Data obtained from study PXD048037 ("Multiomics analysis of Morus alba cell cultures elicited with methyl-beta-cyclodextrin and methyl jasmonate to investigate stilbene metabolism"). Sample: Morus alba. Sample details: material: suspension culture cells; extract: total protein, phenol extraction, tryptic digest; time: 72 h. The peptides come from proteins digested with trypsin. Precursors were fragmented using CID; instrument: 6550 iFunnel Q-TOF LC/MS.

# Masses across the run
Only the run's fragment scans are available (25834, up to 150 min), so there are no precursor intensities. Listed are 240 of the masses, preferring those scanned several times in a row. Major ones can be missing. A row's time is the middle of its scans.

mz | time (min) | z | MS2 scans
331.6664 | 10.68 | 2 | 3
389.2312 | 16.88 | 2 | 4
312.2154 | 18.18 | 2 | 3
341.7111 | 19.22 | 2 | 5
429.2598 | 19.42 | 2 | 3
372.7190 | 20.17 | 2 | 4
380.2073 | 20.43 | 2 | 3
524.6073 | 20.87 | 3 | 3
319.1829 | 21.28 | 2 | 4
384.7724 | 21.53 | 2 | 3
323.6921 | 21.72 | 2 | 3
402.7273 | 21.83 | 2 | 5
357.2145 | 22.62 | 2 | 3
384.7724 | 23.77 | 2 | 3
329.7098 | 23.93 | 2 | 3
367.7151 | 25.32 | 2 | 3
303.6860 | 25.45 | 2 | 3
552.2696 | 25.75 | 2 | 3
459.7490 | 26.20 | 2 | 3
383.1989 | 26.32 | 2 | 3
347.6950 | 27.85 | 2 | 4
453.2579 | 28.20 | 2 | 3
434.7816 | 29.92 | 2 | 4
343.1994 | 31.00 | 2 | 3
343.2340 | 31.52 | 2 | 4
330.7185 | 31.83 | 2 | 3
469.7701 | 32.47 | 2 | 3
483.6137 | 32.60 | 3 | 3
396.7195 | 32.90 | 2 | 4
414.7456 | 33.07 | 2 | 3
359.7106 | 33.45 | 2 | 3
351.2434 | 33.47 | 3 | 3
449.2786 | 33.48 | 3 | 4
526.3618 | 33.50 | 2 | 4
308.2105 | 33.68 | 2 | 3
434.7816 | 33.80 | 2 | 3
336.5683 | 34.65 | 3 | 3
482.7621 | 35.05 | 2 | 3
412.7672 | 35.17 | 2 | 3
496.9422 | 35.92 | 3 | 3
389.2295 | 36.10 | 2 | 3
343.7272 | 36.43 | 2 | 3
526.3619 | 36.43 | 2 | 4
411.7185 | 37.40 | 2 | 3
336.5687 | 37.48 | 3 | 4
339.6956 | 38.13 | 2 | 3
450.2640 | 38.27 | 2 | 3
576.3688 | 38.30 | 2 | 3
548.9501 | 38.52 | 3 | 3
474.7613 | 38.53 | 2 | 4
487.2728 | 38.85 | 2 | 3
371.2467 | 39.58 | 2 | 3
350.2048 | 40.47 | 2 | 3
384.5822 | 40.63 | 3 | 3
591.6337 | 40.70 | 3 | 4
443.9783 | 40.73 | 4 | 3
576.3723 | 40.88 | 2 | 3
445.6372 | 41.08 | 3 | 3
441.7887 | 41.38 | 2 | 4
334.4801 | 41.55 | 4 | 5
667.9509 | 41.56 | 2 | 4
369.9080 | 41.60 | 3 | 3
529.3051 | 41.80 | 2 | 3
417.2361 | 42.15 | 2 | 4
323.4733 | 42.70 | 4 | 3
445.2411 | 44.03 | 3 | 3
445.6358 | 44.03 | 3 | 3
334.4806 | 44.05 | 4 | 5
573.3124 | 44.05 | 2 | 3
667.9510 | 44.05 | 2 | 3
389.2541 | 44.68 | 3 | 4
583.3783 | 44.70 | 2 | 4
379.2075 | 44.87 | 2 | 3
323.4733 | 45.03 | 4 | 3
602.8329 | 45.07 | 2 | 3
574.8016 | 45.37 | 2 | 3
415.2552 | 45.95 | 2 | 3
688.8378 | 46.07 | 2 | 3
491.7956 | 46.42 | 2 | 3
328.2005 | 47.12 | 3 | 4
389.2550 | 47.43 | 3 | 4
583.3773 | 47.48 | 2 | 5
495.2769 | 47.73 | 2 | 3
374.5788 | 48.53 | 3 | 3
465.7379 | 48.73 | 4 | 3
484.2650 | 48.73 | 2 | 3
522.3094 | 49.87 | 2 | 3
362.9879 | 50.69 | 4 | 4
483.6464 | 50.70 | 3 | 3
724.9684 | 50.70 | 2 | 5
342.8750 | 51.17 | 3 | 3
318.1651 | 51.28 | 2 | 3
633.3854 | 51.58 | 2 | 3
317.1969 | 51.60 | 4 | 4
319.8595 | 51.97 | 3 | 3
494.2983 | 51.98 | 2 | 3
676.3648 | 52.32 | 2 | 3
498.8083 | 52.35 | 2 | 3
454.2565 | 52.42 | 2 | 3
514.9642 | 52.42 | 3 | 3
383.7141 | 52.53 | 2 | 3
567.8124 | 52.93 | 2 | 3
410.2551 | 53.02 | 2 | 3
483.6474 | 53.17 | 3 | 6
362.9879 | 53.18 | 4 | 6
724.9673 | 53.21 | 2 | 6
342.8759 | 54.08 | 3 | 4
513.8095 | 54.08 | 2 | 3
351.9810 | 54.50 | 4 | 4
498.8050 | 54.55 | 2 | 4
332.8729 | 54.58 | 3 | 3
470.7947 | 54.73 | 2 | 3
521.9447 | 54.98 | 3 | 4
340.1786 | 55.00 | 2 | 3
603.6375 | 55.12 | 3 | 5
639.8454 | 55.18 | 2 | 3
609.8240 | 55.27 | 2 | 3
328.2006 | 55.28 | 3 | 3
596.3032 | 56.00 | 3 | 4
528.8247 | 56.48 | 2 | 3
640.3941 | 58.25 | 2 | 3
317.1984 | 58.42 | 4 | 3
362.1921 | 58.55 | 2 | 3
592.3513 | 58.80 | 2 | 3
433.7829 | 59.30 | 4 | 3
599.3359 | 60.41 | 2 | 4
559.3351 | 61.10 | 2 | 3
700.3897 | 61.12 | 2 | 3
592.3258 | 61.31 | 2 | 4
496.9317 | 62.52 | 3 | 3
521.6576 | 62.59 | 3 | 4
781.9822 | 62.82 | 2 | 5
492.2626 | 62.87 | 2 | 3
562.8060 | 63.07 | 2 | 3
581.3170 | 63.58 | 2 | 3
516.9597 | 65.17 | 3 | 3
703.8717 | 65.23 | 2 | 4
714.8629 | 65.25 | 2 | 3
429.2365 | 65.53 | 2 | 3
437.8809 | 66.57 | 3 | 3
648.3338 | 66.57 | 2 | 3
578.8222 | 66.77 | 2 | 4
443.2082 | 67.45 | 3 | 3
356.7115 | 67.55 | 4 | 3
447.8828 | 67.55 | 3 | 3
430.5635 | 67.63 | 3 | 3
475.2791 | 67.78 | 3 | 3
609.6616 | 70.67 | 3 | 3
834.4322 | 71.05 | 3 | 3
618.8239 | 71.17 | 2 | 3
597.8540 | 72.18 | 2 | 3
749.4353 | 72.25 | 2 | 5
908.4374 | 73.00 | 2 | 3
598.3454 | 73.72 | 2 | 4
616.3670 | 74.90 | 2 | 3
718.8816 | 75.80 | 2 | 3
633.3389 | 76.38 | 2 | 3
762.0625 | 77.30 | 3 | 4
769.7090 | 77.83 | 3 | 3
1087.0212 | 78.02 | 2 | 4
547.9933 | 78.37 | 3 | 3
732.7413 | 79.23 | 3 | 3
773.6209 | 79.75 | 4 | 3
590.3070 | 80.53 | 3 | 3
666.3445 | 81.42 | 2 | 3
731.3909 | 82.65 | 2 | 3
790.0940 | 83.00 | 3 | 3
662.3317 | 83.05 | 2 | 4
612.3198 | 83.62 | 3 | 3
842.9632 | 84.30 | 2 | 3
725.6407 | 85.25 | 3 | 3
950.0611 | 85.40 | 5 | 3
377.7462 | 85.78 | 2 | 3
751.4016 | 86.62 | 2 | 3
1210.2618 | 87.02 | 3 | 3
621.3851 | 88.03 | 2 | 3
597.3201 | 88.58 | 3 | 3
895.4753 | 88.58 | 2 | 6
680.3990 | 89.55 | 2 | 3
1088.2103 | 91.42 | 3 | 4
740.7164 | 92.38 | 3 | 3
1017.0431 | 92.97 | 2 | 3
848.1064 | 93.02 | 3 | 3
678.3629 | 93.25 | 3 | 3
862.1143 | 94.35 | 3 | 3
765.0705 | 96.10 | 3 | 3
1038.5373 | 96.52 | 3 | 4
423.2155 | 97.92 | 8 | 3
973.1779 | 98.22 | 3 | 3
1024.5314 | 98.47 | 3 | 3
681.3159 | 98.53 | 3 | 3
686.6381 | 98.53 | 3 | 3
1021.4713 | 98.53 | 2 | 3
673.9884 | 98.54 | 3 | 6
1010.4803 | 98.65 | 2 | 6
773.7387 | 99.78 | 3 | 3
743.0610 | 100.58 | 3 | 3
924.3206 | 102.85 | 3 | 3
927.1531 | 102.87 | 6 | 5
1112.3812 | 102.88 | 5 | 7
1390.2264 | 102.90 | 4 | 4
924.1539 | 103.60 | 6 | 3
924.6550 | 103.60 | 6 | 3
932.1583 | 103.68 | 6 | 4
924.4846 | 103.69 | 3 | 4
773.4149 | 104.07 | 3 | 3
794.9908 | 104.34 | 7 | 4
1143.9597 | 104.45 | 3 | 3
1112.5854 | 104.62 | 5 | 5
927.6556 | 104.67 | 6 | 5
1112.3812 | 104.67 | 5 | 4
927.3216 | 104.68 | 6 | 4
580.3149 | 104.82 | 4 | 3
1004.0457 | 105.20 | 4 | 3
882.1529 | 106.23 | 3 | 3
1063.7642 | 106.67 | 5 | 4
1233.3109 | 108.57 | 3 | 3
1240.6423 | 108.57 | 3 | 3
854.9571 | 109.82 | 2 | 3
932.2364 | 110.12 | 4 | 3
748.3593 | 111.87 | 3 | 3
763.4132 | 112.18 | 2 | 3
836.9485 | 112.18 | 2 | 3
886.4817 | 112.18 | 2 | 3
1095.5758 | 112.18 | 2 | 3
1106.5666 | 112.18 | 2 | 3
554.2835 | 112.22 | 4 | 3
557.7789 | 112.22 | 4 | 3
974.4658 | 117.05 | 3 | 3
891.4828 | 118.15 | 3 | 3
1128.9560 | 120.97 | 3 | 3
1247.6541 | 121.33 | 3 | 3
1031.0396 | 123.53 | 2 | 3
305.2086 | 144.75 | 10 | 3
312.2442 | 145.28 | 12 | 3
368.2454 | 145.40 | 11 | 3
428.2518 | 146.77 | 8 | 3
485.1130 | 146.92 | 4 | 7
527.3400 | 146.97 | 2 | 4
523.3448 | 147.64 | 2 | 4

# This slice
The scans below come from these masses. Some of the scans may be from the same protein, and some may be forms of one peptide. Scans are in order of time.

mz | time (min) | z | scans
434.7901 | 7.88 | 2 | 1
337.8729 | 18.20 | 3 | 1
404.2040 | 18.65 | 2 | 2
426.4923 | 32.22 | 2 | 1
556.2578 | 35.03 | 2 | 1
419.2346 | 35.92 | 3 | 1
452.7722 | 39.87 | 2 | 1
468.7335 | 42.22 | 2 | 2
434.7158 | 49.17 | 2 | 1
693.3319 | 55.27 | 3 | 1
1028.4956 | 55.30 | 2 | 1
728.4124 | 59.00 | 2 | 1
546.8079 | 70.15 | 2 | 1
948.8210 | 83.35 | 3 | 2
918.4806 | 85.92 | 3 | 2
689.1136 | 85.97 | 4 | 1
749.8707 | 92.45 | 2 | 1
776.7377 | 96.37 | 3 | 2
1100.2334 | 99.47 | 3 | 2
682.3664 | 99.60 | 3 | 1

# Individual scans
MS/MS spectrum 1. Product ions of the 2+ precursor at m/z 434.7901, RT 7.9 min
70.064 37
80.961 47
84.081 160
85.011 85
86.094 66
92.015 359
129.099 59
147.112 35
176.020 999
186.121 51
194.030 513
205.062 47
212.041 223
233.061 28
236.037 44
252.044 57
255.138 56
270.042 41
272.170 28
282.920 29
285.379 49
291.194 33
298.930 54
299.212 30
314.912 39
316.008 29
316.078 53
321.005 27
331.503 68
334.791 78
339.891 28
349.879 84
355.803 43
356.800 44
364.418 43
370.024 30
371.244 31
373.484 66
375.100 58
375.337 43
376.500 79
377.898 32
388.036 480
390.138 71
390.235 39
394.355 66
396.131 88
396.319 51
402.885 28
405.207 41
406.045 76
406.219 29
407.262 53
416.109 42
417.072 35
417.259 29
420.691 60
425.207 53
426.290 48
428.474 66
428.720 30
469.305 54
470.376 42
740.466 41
Annotation: 272.170 = y_2; 740.466 = y_7; 186.121 = b_2; 299.212 = b_3; 469.305 = b_5; 255.138 = y_2-17; 70.064 = imm. P; 84.081 = imm. K-17; 86.094 = imm. L/I
Candidate: KGIAVKPR (probable)
Source protein: procollagen-proline 4-dioxygenase (L484_011286, W9SGN4, Morus notabilis)

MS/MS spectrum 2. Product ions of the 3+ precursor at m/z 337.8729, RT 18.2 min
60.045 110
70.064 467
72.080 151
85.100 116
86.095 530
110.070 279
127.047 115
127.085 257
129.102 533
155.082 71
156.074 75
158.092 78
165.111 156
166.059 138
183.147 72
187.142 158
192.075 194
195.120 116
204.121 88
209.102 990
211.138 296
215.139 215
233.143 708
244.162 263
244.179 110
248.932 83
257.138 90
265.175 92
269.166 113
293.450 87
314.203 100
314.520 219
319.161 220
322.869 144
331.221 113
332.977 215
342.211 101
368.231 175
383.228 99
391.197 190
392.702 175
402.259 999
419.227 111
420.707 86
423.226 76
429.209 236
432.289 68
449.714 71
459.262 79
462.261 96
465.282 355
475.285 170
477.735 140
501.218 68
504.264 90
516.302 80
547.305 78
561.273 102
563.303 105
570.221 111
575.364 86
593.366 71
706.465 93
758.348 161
Annotation: 156.074 = y_1; 269.166 = y_2; 368.231 = y_3; 465.282 = y_4; 233.143 = y_4^2; 593.366 = y_5; 706.465 = y_6; 402.259 = y_7^2; 209.102 = b_2; 70.064 = imm. P; 72.080 = imm. V; 86.095 = imm. L/I; 110.070 = imm. H
Candidate: AHPLKPVIH (probable)
Source protein: U6 snRNA-associated Sm-like protein LSm8 (LSM8, W9QJF6, Morus notabilis)

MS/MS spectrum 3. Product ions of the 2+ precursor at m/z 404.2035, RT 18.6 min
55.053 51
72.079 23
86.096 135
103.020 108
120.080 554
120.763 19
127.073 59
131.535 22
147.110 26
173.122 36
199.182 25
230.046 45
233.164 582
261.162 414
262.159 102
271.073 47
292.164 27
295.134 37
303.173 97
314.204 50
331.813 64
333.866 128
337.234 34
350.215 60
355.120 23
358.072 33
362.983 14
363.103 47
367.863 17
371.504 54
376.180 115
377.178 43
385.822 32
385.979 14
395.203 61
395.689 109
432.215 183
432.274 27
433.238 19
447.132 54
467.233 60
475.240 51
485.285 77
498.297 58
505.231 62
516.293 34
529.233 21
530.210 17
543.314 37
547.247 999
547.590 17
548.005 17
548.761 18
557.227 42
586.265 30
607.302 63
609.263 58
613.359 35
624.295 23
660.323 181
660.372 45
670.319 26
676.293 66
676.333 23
Annotation: 303.173 = y_3; 432.215 = y_4; 547.247 = y_5; 261.162 = b_2; 376.180 = b_3; 505.231 = b_4; 529.233 = y_5-18; 530.210 = y_5-17; 676.293 = y_6-18; 233.164 = a_2; 395.203 = parent-18^2; 395.689 = parent-17^2; 86.096 = imm. L/I; 120.080 = imm. F
Candidate: IFDEAGR (uncertain)
Source protein: Homeobox-leucine zipper protein HOX32 (L484_026012, W9RI95, Morus notabilis), if the peptide is right

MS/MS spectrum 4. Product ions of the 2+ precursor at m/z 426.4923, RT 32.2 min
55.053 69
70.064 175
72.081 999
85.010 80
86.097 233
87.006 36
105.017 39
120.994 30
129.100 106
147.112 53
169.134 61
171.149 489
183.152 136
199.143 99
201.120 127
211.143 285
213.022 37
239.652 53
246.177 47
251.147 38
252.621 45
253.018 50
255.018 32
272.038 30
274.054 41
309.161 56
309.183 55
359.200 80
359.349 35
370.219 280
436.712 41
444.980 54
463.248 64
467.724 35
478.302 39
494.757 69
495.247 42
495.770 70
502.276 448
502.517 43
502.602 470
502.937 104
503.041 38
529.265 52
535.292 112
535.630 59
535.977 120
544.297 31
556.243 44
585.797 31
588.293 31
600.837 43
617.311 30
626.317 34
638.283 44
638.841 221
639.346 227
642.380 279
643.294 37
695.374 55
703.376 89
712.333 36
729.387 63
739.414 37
Annotation: -
Candidate: no reliable match

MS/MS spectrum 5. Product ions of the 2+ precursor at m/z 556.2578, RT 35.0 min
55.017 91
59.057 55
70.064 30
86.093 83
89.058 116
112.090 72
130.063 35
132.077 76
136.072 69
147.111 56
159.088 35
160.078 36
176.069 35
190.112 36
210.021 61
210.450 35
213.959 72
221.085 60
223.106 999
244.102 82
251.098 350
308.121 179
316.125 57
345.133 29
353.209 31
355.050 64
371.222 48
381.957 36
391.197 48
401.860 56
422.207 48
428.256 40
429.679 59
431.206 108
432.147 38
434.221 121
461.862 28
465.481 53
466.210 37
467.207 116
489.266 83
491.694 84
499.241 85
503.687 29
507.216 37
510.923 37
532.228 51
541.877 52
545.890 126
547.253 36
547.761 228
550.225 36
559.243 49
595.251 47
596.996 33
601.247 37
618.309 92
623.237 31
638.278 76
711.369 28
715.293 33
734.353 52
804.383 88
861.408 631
Annotation: 147.111 = y_1; 489.266 = y_4; 618.309 = y_5; 804.383 = y_6; 861.408 = y_7; 431.206 = y_7^2; 251.098 = b_2; 308.121 = b_3; 623.237 = b_5; 422.207 = y_7-18^2; 223.106 = a_2; 595.251 = a_5; 547.253 = parent-18^2; 316.125 = int(WE); 136.072 = imm. Y; 159.088 = imm. W
Candidate: SYGWEVNEK (secure)
Source protein: Glutathione reductase (GR, A0A6G8IU05, Morus alba)

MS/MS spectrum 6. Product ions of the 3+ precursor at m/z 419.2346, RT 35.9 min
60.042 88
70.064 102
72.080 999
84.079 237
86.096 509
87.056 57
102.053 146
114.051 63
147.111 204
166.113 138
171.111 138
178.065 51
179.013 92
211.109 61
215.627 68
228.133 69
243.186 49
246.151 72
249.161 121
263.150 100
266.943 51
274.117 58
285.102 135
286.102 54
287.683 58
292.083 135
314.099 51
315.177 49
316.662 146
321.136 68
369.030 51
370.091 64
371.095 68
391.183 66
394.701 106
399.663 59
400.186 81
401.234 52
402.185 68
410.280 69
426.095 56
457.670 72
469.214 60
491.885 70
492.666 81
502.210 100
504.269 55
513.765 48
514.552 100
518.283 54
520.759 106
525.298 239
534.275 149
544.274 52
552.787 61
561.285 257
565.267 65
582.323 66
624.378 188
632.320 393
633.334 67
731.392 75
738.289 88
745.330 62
Annotation: 147.111 = y_1; 391.183 = y_3; 504.269 = y_4; 561.285 = y_5; 632.320 = y_6; 316.662 = y_6^2; 731.392 = y_7; 525.298 = b_5; 263.150 = b_5^2; 624.378 = b_6; 171.111 = int(VA); 228.133 = int(VAG); 70.064 = imm. P; 72.080 = imm. V; 84.079 = imm. K-17; 86.096 = imm. L/I; 102.053 = imm. E
Candidate: AKDPIVAGIEDK (secure)
Source protein: procollagen-proline 4-dioxygenase (L484_011286, W9SGN4, Morus notabilis)

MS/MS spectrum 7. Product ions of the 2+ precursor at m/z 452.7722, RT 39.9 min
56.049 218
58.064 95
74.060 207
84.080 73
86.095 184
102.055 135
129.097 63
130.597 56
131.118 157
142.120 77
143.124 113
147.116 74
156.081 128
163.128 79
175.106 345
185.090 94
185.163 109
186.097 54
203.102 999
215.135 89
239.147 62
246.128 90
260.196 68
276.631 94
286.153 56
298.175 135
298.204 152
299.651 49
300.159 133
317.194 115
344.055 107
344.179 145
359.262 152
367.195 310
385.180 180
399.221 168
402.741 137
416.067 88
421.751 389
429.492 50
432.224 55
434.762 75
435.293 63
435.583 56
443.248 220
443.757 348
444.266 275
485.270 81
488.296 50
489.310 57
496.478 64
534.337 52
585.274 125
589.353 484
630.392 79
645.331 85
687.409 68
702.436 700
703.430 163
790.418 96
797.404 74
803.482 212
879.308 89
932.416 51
Annotation: 260.196 = y_2; 359.262 = y_3; 589.353 = y_5; 702.436 = y_6; 803.482 = y_7; 203.102 = b_2; 185.090 = b_2-18; 298.175 = b_3-18; 399.221 = b_4-18; 74.060 = a_1; 175.106 = a_2; 344.179 = int(ITE); 443.248 = int(ITEV); 84.080 = imm. K-17; 86.095 = imm. L/I; 102.055 = imm. E
Candidate: TTITEVIK (secure)
Source protein: Glutathione reductase (GR, A0A6G8IU05, Morus alba)

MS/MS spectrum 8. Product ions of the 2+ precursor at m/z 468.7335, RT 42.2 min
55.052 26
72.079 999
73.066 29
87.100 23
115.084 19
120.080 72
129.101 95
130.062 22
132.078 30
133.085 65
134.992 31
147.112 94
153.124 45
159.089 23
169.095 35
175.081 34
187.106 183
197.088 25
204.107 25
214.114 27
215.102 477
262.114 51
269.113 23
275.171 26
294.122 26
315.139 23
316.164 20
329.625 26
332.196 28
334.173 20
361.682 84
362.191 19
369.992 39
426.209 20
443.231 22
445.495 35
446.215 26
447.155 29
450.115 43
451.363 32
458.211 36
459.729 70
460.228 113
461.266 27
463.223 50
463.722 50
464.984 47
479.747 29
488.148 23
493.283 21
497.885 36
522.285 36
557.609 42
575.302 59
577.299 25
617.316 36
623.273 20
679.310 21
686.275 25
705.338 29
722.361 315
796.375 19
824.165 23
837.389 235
Annotation: 147.112 = y_1; 275.171 = y_2; 722.361 = y_5; 361.682 = y_5^2; 837.389 = y_6; 215.102 = b_2; 129.101 = y_1-18; 705.338 = y_5-17; 197.088 = b_2-18; 187.106 = a_2; 334.173 = a_3; 459.729 = parent-18^2; 72.079 = imm. V; 120.080 = imm. F; 159.089 = imm. W
Candidate: VDFNWQK (probable)
Source protein: Glutathione reductase (GR, A0A6G8IU05, Morus alba)

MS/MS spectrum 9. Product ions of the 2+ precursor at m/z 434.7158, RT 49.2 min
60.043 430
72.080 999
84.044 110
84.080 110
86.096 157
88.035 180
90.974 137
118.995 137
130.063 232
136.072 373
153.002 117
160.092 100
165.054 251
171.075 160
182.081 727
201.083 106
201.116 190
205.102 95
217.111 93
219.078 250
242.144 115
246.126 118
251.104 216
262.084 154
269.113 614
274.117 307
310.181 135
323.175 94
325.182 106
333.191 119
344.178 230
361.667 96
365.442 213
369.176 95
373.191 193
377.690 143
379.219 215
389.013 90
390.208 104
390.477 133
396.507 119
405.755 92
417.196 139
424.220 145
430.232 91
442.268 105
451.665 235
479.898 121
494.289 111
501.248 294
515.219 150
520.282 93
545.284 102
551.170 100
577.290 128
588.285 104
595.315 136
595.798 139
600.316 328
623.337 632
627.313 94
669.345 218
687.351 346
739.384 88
Annotation: 182.081 = y_1; 269.113 = y_2; 595.315 = y_5; 274.117 = b_2; 373.191 = b_3; 501.248 = b_4; 600.316 = b_5; 687.351 = b_6; 251.104 = y_2-18; 577.290 = y_5-18; 669.345 = b_6-18; 246.126 = a_2; 60.043 = imm. S; 72.080 = imm. V; 84.044 = imm. Q-17; 86.096 = imm. L/I
Candidate: C(cam)IVQVSY (probable)
Source protein: S-adenosylmethionine synthase (L484_025140, W9RAW2, Morus notabilis)

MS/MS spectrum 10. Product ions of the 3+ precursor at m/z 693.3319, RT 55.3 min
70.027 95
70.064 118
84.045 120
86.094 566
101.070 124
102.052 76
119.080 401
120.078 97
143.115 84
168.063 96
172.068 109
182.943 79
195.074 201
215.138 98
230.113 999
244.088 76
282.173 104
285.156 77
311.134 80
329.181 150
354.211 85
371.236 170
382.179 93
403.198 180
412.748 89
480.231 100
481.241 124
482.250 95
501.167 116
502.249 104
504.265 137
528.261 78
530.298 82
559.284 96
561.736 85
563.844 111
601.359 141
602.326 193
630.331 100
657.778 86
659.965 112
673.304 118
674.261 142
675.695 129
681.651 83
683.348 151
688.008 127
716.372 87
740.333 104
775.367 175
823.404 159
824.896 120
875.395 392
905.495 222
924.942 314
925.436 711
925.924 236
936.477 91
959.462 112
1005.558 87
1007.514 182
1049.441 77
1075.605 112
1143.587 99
Annotation: -
Candidate: unassigned

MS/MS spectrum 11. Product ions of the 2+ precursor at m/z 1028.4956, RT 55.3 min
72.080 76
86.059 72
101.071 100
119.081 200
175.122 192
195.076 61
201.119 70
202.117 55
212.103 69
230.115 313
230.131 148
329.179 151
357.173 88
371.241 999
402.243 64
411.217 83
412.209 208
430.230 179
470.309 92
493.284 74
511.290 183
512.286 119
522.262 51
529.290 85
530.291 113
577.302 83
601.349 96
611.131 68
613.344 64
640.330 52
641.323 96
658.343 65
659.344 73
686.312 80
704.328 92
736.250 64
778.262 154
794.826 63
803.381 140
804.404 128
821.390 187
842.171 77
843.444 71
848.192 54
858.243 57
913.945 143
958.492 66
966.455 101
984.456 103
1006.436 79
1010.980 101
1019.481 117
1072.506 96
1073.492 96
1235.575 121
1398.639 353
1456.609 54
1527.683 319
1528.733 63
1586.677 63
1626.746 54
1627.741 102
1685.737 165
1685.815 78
Annotation: 175.122 = y_1; 371.241 = y_3; 470.309 = y_4; 601.349 = y_5; 843.444 = y_8; 958.492 = y_9; 1072.506 = y_10; 1235.575 = y_11; 1398.639 = y_12; 1527.683 = y_13; 1626.746 = y_14; 913.945 = y_16^2; 230.115 = b_2; 329.179 = b_3; 430.230 = b_4; 529.290 = b_5; 658.343 = b_6; 821.390 = b_7; 984.456 = b_8; 1586.677 = b_14; 1685.737 = b_15; 212.103 = b_2-18; 511.290 = b_5-18; 640.330 = b_6-18; 641.323 = b_6-17; 803.381 = b_7-18; 966.455 = b_8-18; 202.117 = a_2; 1019.481 = parent-18^2; 72.080 = imm. V; 101.071 = imm. Q; 1627.741 = y_14 M+1
Candidate: TQVTVEYYNDNGAMVPVR (secure)
Source protein: S-adenosylmethionine synthase (L484_025140, W9RAW2, Morus notabilis)

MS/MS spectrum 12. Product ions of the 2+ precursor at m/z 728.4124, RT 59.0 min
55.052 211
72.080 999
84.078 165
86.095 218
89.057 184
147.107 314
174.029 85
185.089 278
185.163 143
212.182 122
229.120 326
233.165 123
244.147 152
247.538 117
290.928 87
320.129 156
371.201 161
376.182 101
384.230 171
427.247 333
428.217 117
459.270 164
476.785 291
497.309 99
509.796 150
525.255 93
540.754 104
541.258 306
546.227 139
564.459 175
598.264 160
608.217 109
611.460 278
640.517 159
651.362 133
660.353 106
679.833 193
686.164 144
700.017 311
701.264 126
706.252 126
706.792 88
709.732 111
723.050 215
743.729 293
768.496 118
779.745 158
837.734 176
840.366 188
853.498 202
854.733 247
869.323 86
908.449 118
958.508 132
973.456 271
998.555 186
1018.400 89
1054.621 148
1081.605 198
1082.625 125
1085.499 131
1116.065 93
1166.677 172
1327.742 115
Annotation: 660.353 = y_6; 384.230 = b_3; 853.498 = b_8; 427.247 = b_8^2; 476.785 = b_9^2; 1081.605 = b_10; 428.217 = int(NLEA); 72.080 = imm. V; 86.095 = imm. L/I
Candidate: RLNLEAVGVELDK (probable)
Source protein: Glutathione reductase (GR, A0A6G8IU05, Morus alba)

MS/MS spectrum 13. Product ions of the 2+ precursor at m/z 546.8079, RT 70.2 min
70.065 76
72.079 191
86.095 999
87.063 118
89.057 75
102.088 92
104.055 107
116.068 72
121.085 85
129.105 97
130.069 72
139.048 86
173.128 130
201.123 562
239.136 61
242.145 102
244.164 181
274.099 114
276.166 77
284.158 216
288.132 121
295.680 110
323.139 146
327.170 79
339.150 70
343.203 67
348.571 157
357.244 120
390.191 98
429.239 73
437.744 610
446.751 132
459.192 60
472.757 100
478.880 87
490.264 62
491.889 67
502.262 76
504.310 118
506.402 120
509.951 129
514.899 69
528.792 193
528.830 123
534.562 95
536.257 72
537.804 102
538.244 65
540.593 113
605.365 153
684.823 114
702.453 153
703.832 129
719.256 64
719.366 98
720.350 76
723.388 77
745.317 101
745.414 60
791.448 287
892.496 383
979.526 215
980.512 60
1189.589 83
Annotation: 244.164 = y_2; 357.244 = y_3; 504.310 = y_4; 605.365 = y_5; 791.448 = y_6; 892.496 = y_7; 446.751 = y_7^2; 979.526 = y_8; 490.264 = y_8^2; 201.123 = b_2; 437.744 = y_7-18^2; 284.158 = b_3-18; 173.128 = a_2; 537.804 = parent-18^2; 288.132 = int(TW); 70.065 = imm. P; 86.095 = imm. L/I
Candidate: ISTWTFLPK (secure)
Source protein: procollagen-proline 4-dioxygenase (L484_011286, W9SGN4, Morus notabilis)

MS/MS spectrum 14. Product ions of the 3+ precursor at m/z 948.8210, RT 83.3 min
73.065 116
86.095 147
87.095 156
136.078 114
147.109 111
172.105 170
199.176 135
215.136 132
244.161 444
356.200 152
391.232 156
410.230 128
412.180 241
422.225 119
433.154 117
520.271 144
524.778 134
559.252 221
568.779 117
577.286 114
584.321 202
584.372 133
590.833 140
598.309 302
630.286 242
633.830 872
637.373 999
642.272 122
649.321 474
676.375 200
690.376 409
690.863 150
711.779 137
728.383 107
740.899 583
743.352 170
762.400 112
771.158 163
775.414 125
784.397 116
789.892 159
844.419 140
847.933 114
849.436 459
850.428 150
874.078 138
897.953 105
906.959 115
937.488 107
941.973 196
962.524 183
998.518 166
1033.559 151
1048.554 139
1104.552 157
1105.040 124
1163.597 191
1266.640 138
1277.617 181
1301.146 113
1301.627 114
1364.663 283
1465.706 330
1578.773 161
Annotation: 244.161 = y_2; 391.232 = y_3; 520.271 = y_4; 649.321 = y_5; 762.400 = y_6; 849.436 = y_7; 962.524 = y_8; 1033.559 = y_9; 1277.617 = y_11; 1364.663 = y_12; 1465.706 = y_13; 1578.773 = y_14; 789.892 = y_14^2; 1104.552 = y_20^2; 356.200 = b_3; 637.373 = b_6; 1048.554 = b_10; 524.778 = b_10^2; 598.309 = b_11^2; 1266.640 = b_12; 633.830 = b_12^2; 690.376 = b_13^2; 740.899 = b_14^2; 941.973 = b_18^2; 998.518 = b_19^2; 1301.146 = b_24^2; 775.414 = b_15-18^2; 897.953 = b_17-17^2; 172.105 = a_2; 412.180 = int(PGQE); 433.154 = int(TSDE); 559.252 = int(PGQEF); 630.286 = int(PGQEFA); 86.095 = imm. L/I
Candidate: AQRPAIPGQEFAITSDEALSLEEFPK (secure)
Source protein: Glutathione reductase (GR, A0A6G8IU05, Morus alba)

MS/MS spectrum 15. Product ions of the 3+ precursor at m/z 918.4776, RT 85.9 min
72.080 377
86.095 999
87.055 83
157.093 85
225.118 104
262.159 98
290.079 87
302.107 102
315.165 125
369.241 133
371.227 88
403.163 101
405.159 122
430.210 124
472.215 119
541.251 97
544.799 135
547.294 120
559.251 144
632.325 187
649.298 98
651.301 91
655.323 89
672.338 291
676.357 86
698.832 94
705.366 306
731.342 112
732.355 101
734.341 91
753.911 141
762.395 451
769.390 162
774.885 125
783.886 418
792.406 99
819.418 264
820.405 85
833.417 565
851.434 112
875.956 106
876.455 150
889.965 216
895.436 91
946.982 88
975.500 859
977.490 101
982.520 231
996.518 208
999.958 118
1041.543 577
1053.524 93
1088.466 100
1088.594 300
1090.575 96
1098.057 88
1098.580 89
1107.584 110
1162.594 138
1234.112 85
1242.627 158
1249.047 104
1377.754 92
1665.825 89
Annotation: 547.294 = y_4; 705.366 = y_6; 762.395 = y_7; 975.500 = y_10; 1088.594 = y_11; 544.799 = y_11^2; 1041.543 = y_20^2; 1162.594 = y_22^2; 1242.627 = y_23^2; 430.210 = b_4; 559.251 = b_5; 672.338 = b_6; 769.390 = b_7; 1053.524 = b_9; 632.325 = b_11^2; 783.886 = b_14^2; 1665.825 = b_15; 833.417 = b_15^2; 889.965 = b_16^2; 946.982 = b_18^2; 996.518 = b_19^2; 1234.112 = y_23-17^2; 541.251 = b_5-18; 774.885 = b_14-18^2; 290.079 = int(C(cam)E); 315.165 = int(VGGT); 403.163 = int(IC(cam)E); 72.080 = imm. V; 86.095 = imm. L/I
Candidate: VGIC(cam)ELPFHPISSEVIGGVGGTC(cam)VIR (secure)
Source protein: Glutathione reductase (GR, A0A6G8IU05, Morus alba)

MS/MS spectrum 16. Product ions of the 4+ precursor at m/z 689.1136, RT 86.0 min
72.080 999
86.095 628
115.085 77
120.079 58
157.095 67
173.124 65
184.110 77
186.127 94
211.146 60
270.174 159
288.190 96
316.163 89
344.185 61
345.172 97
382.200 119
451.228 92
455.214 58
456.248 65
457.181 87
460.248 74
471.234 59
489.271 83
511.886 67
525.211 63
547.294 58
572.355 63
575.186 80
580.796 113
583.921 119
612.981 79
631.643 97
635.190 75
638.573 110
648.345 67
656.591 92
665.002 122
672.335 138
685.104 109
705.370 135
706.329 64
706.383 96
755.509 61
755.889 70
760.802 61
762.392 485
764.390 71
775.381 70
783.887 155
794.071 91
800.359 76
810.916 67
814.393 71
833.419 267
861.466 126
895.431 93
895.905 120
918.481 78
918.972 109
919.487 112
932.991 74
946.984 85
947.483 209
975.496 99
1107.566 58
Same neutral mass as scan 15, in a different charge state and at about the same time. Recurring here: scan 15's b_6, b_14^2, b_15^2, b_18^2, y_4, y_6, y_7 and y_10.
Annotation: 547.294 = y_4; 648.345 = y_5; 705.370 = y_6; 762.392 = y_7; 861.466 = y_8; 918.481 = y_9; 975.496 = y_10; 919.487 = y_18^2; 157.095 = b_2; 672.335 = b_6; 783.887 = b_14^2; 833.419 = b_15^2; 946.984 = b_18^2; 316.163 = y_5-17^2; 344.185 = y_6-18^2; 451.228 = y_9-17^2; 211.146 = int(LP); 72.080 = imm. V; 86.095 = imm. L/I; 120.079 = imm. F
Candidate: VGIC(cam)ELPFHPISSEVIGGVGGTC(cam)VIR (probable)
Source protein: Glutathione reductase (GR, A0A6G8IU05, Morus alba)

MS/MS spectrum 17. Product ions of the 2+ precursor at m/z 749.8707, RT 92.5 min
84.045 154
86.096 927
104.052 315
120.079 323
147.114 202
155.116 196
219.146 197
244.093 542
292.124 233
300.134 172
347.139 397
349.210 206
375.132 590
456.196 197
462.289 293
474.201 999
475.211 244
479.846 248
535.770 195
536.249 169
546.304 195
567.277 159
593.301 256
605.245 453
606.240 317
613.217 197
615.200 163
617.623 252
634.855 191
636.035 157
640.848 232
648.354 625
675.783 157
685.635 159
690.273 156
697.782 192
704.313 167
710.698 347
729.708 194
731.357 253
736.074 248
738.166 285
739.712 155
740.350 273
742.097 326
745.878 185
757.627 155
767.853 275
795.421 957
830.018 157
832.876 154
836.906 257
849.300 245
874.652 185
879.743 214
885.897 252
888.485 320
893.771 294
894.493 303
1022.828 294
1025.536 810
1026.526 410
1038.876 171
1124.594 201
Annotation: 147.114 = y_1; 349.210 = y_3; 462.289 = y_4; 648.354 = y_6; 795.421 = y_7; 894.493 = y_8; 1025.536 = y_9; 1124.594 = y_10; 244.093 = b_2; 375.132 = b_3; 474.201 = b_4; 605.245 = b_5; 704.313 = b_6; 456.196 = b_4-18; 347.139 = a_3; 84.045 = imm. E-18; 86.096 = imm. L/I; 104.052 = imm. M; 120.079 = imm. F
Candidate: (fo)-TNMVMVFGEITTK (probable)
Source protein: S-adenosylmethionine synthase (L484_025140, W9RAW2, Morus notabilis)

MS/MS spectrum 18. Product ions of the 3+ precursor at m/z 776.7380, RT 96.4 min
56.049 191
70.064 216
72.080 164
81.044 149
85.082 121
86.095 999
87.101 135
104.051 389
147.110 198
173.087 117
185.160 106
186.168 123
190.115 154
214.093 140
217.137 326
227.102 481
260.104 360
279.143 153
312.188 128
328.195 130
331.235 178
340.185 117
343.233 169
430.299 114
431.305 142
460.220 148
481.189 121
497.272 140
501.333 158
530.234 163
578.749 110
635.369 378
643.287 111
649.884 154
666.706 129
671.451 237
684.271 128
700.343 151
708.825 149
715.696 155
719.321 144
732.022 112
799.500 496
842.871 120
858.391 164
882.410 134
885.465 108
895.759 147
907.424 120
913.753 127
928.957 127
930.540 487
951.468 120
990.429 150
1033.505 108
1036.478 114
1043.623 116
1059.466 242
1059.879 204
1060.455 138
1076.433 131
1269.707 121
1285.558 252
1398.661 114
Annotation: 147.110 = y_1; 331.235 = y_3; 430.299 = y_4; 501.333 = y_5; 671.451 = y_7; 799.500 = y_8; 930.540 = y_9; 1043.623 = y_10; 1269.707 = y_12; 635.369 = y_12^2; 885.465 = y_17^2; 719.321 = b_7; 1059.466 = b_11; 1285.558 = b_13; 1398.661 = b_14; 227.102 = int(PE); 260.104 = int(MQ); 340.185 = int(PEI); 70.064 = imm. P; 72.080 = imm. V; 86.095 = imm. L/I; 104.051 = imm. M
Candidate: VLGASMC(cam)GPDAPEIMQGIAVALK (probable)
Source protein: Glutathione reductase (GR, A0A6G8IU05, Morus alba)

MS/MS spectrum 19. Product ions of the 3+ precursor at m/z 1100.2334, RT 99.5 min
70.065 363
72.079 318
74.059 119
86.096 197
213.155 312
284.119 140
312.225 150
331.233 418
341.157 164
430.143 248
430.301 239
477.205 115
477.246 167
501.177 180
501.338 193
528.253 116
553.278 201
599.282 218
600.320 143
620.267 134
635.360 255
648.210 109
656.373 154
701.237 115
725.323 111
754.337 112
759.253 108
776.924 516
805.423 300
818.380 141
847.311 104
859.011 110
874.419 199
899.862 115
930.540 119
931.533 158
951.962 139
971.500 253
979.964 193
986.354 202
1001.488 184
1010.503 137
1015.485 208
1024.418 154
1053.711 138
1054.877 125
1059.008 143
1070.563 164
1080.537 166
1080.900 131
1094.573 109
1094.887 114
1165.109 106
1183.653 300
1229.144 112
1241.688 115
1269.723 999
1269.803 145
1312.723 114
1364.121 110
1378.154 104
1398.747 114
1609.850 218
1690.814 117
Against scan 18, this peptide measures about 970.49 Da heavier. Shared peaks include scan 18's y_3, y_4, y_5, y_9, y_12 and y_12^2.
Annotation: 74.059 = y_1^2; 331.233 = y_3; 430.301 = y_4; 501.338 = y_5; 930.540 = y_9; 1269.723 = y_12; 635.360 = y_12^2; 776.924 = y_15^2; 1609.850 = y_16; 805.423 = y_16^2; 312.225 = b_3; 971.500 = b_9; 1070.563 = b_10; 1183.653 = b_11; 656.373 = b_13^2; 1398.747 = b_14; 979.964 = b_19^2; 1015.485 = b_20^2; 477.246 = b_9-18^2; 1094.573 = parent-17^3; 599.282 = int(PEIMQ); 70.065 = imm. P; 72.079 = imm. V; 86.096 = imm. L/I
Candidate: LVVDAETDKVLGASMC(cam)GPDAPEIMQGIAVALK (probable)
Source protein: Glutathione reductase (GR, A0A6G8IU05, Morus alba)

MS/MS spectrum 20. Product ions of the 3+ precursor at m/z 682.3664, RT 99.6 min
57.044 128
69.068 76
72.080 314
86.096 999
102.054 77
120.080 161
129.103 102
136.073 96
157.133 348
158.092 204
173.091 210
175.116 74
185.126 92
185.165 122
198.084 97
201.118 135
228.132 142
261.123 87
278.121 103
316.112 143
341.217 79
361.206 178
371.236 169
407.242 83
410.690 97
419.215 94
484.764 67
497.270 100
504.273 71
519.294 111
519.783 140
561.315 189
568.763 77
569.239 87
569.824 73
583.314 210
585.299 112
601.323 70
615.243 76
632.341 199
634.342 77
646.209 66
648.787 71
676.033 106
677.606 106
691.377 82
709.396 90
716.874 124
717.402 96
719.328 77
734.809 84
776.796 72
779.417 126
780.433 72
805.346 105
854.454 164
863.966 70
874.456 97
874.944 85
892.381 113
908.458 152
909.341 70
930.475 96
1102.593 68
Annotation: 175.116 = y_1; 561.315 = y_4; 632.341 = y_5; 779.417 = y_6; 908.458 = y_7; 504.273 = y_8^2; 407.242 = b_4; 691.377 = b_8; 854.454 = b_9; 519.783 = b_11^2; 158.092 = y_1-17; 228.132 = int(LGG); 72.080 = imm. V; 86.096 = imm. L/I; 102.054 = imm. E; 120.080 = imm. F; 136.073 = imm. Y
Candidate: HAVVLGGGYIAVEFASIWR (probable)
Source protein: Glutathione reductase (GR, A0A6G8IU05, Morus alba)

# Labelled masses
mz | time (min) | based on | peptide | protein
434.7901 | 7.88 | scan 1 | KGIAVKPR | procollagen-proline 4-dioxygenase (W9SGN4)
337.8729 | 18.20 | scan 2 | AHPLKPVIH | LSM8
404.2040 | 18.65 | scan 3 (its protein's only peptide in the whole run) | IFDEAGR (uncertain) | Homeobox-leucine zipper protein HOX32 (W9RI95), if the peptide is right (rests on one peptide)
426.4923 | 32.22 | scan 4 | unknown | -
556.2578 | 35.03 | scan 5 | SYGWEVNEK | Glutathione reductase (A0A6G8IU05)
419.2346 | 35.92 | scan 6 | AKDPIVAGIEDK | procollagen-proline 4-dioxygenase (W9SGN4)
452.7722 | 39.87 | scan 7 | TTITEVIK | Glutathione reductase (A0A6G8IU05)
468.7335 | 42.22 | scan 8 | VDFNWQK | Glutathione reductase (A0A6G8IU05)
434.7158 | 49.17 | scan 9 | C(cam)IVQVSY | S-adenosylmethionine synthase (W9RAW2)
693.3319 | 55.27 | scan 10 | unknown | -
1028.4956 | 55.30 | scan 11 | TQVTVEYYNDNGAMVPVR | S-adenosylmethionine synthase (W9RAW2)
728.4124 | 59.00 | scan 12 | RLNLEAVGVELDK | Glutathione reductase (A0A6G8IU05)
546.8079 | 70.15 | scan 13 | ISTWTFLPK | procollagen-proline 4-dioxygenase (W9SGN4)
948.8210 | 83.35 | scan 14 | AQRPAIPGQEFAITSDEALSLEEFPK | Glutathione reductase (A0A6G8IU05)
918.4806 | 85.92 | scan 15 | VGIC(cam)ELPFHPISSEVIGGVGGTC(cam)VIR | Glutathione reductase (A0A6G8IU05)
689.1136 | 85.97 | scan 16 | VGIC(cam)ELPFHPISSEVIGGVGGTC(cam)VIR | Glutathione reductase (A0A6G8IU05)
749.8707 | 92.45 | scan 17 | (fo)-TNMVMVFGEITTK | S-adenosylmethionine synthase (W9RAW2)
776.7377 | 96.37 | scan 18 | VLGASMC(cam)GPDAPEIMQGIAVALK | Glutathione reductase (A0A6G8IU05)
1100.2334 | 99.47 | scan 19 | LVVDAETDKVLGASMC(cam)GPDAPEIMQGIAVALK | Glutathione reductase (A0A6G8IU05)
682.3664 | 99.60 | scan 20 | HAVVLGGGYIAVEFASIWR | Glutathione reductase (A0A6G8IU05)

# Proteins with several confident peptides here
- Scans 1, 6 and 13: 3 peptides of procollagen-proline 4-dioxygenase (L484_011286, W9SGN4, Morus notabilis). These scans cover residues 100-120 and 199-206 of its 300 residues.
- Scans 5, 7, 8, 12, 14, 15, 16, 18, 19 and 20: 9 peptides of Glutathione reductase (GR, A0A6G8IU05, Morus alba). These scans cover residues 48-73, 96-111, 176-220, 262-269, 301-313 and 423-454 of its 496 residues.
- Scans 9, 11 and 17: 3 peptides of S-adenosylmethionine synthase (L484_025140, W9RAW2, Morus notabilis). These scans cover residues 48-60, 170-187 and 302-308 of its 393 residues.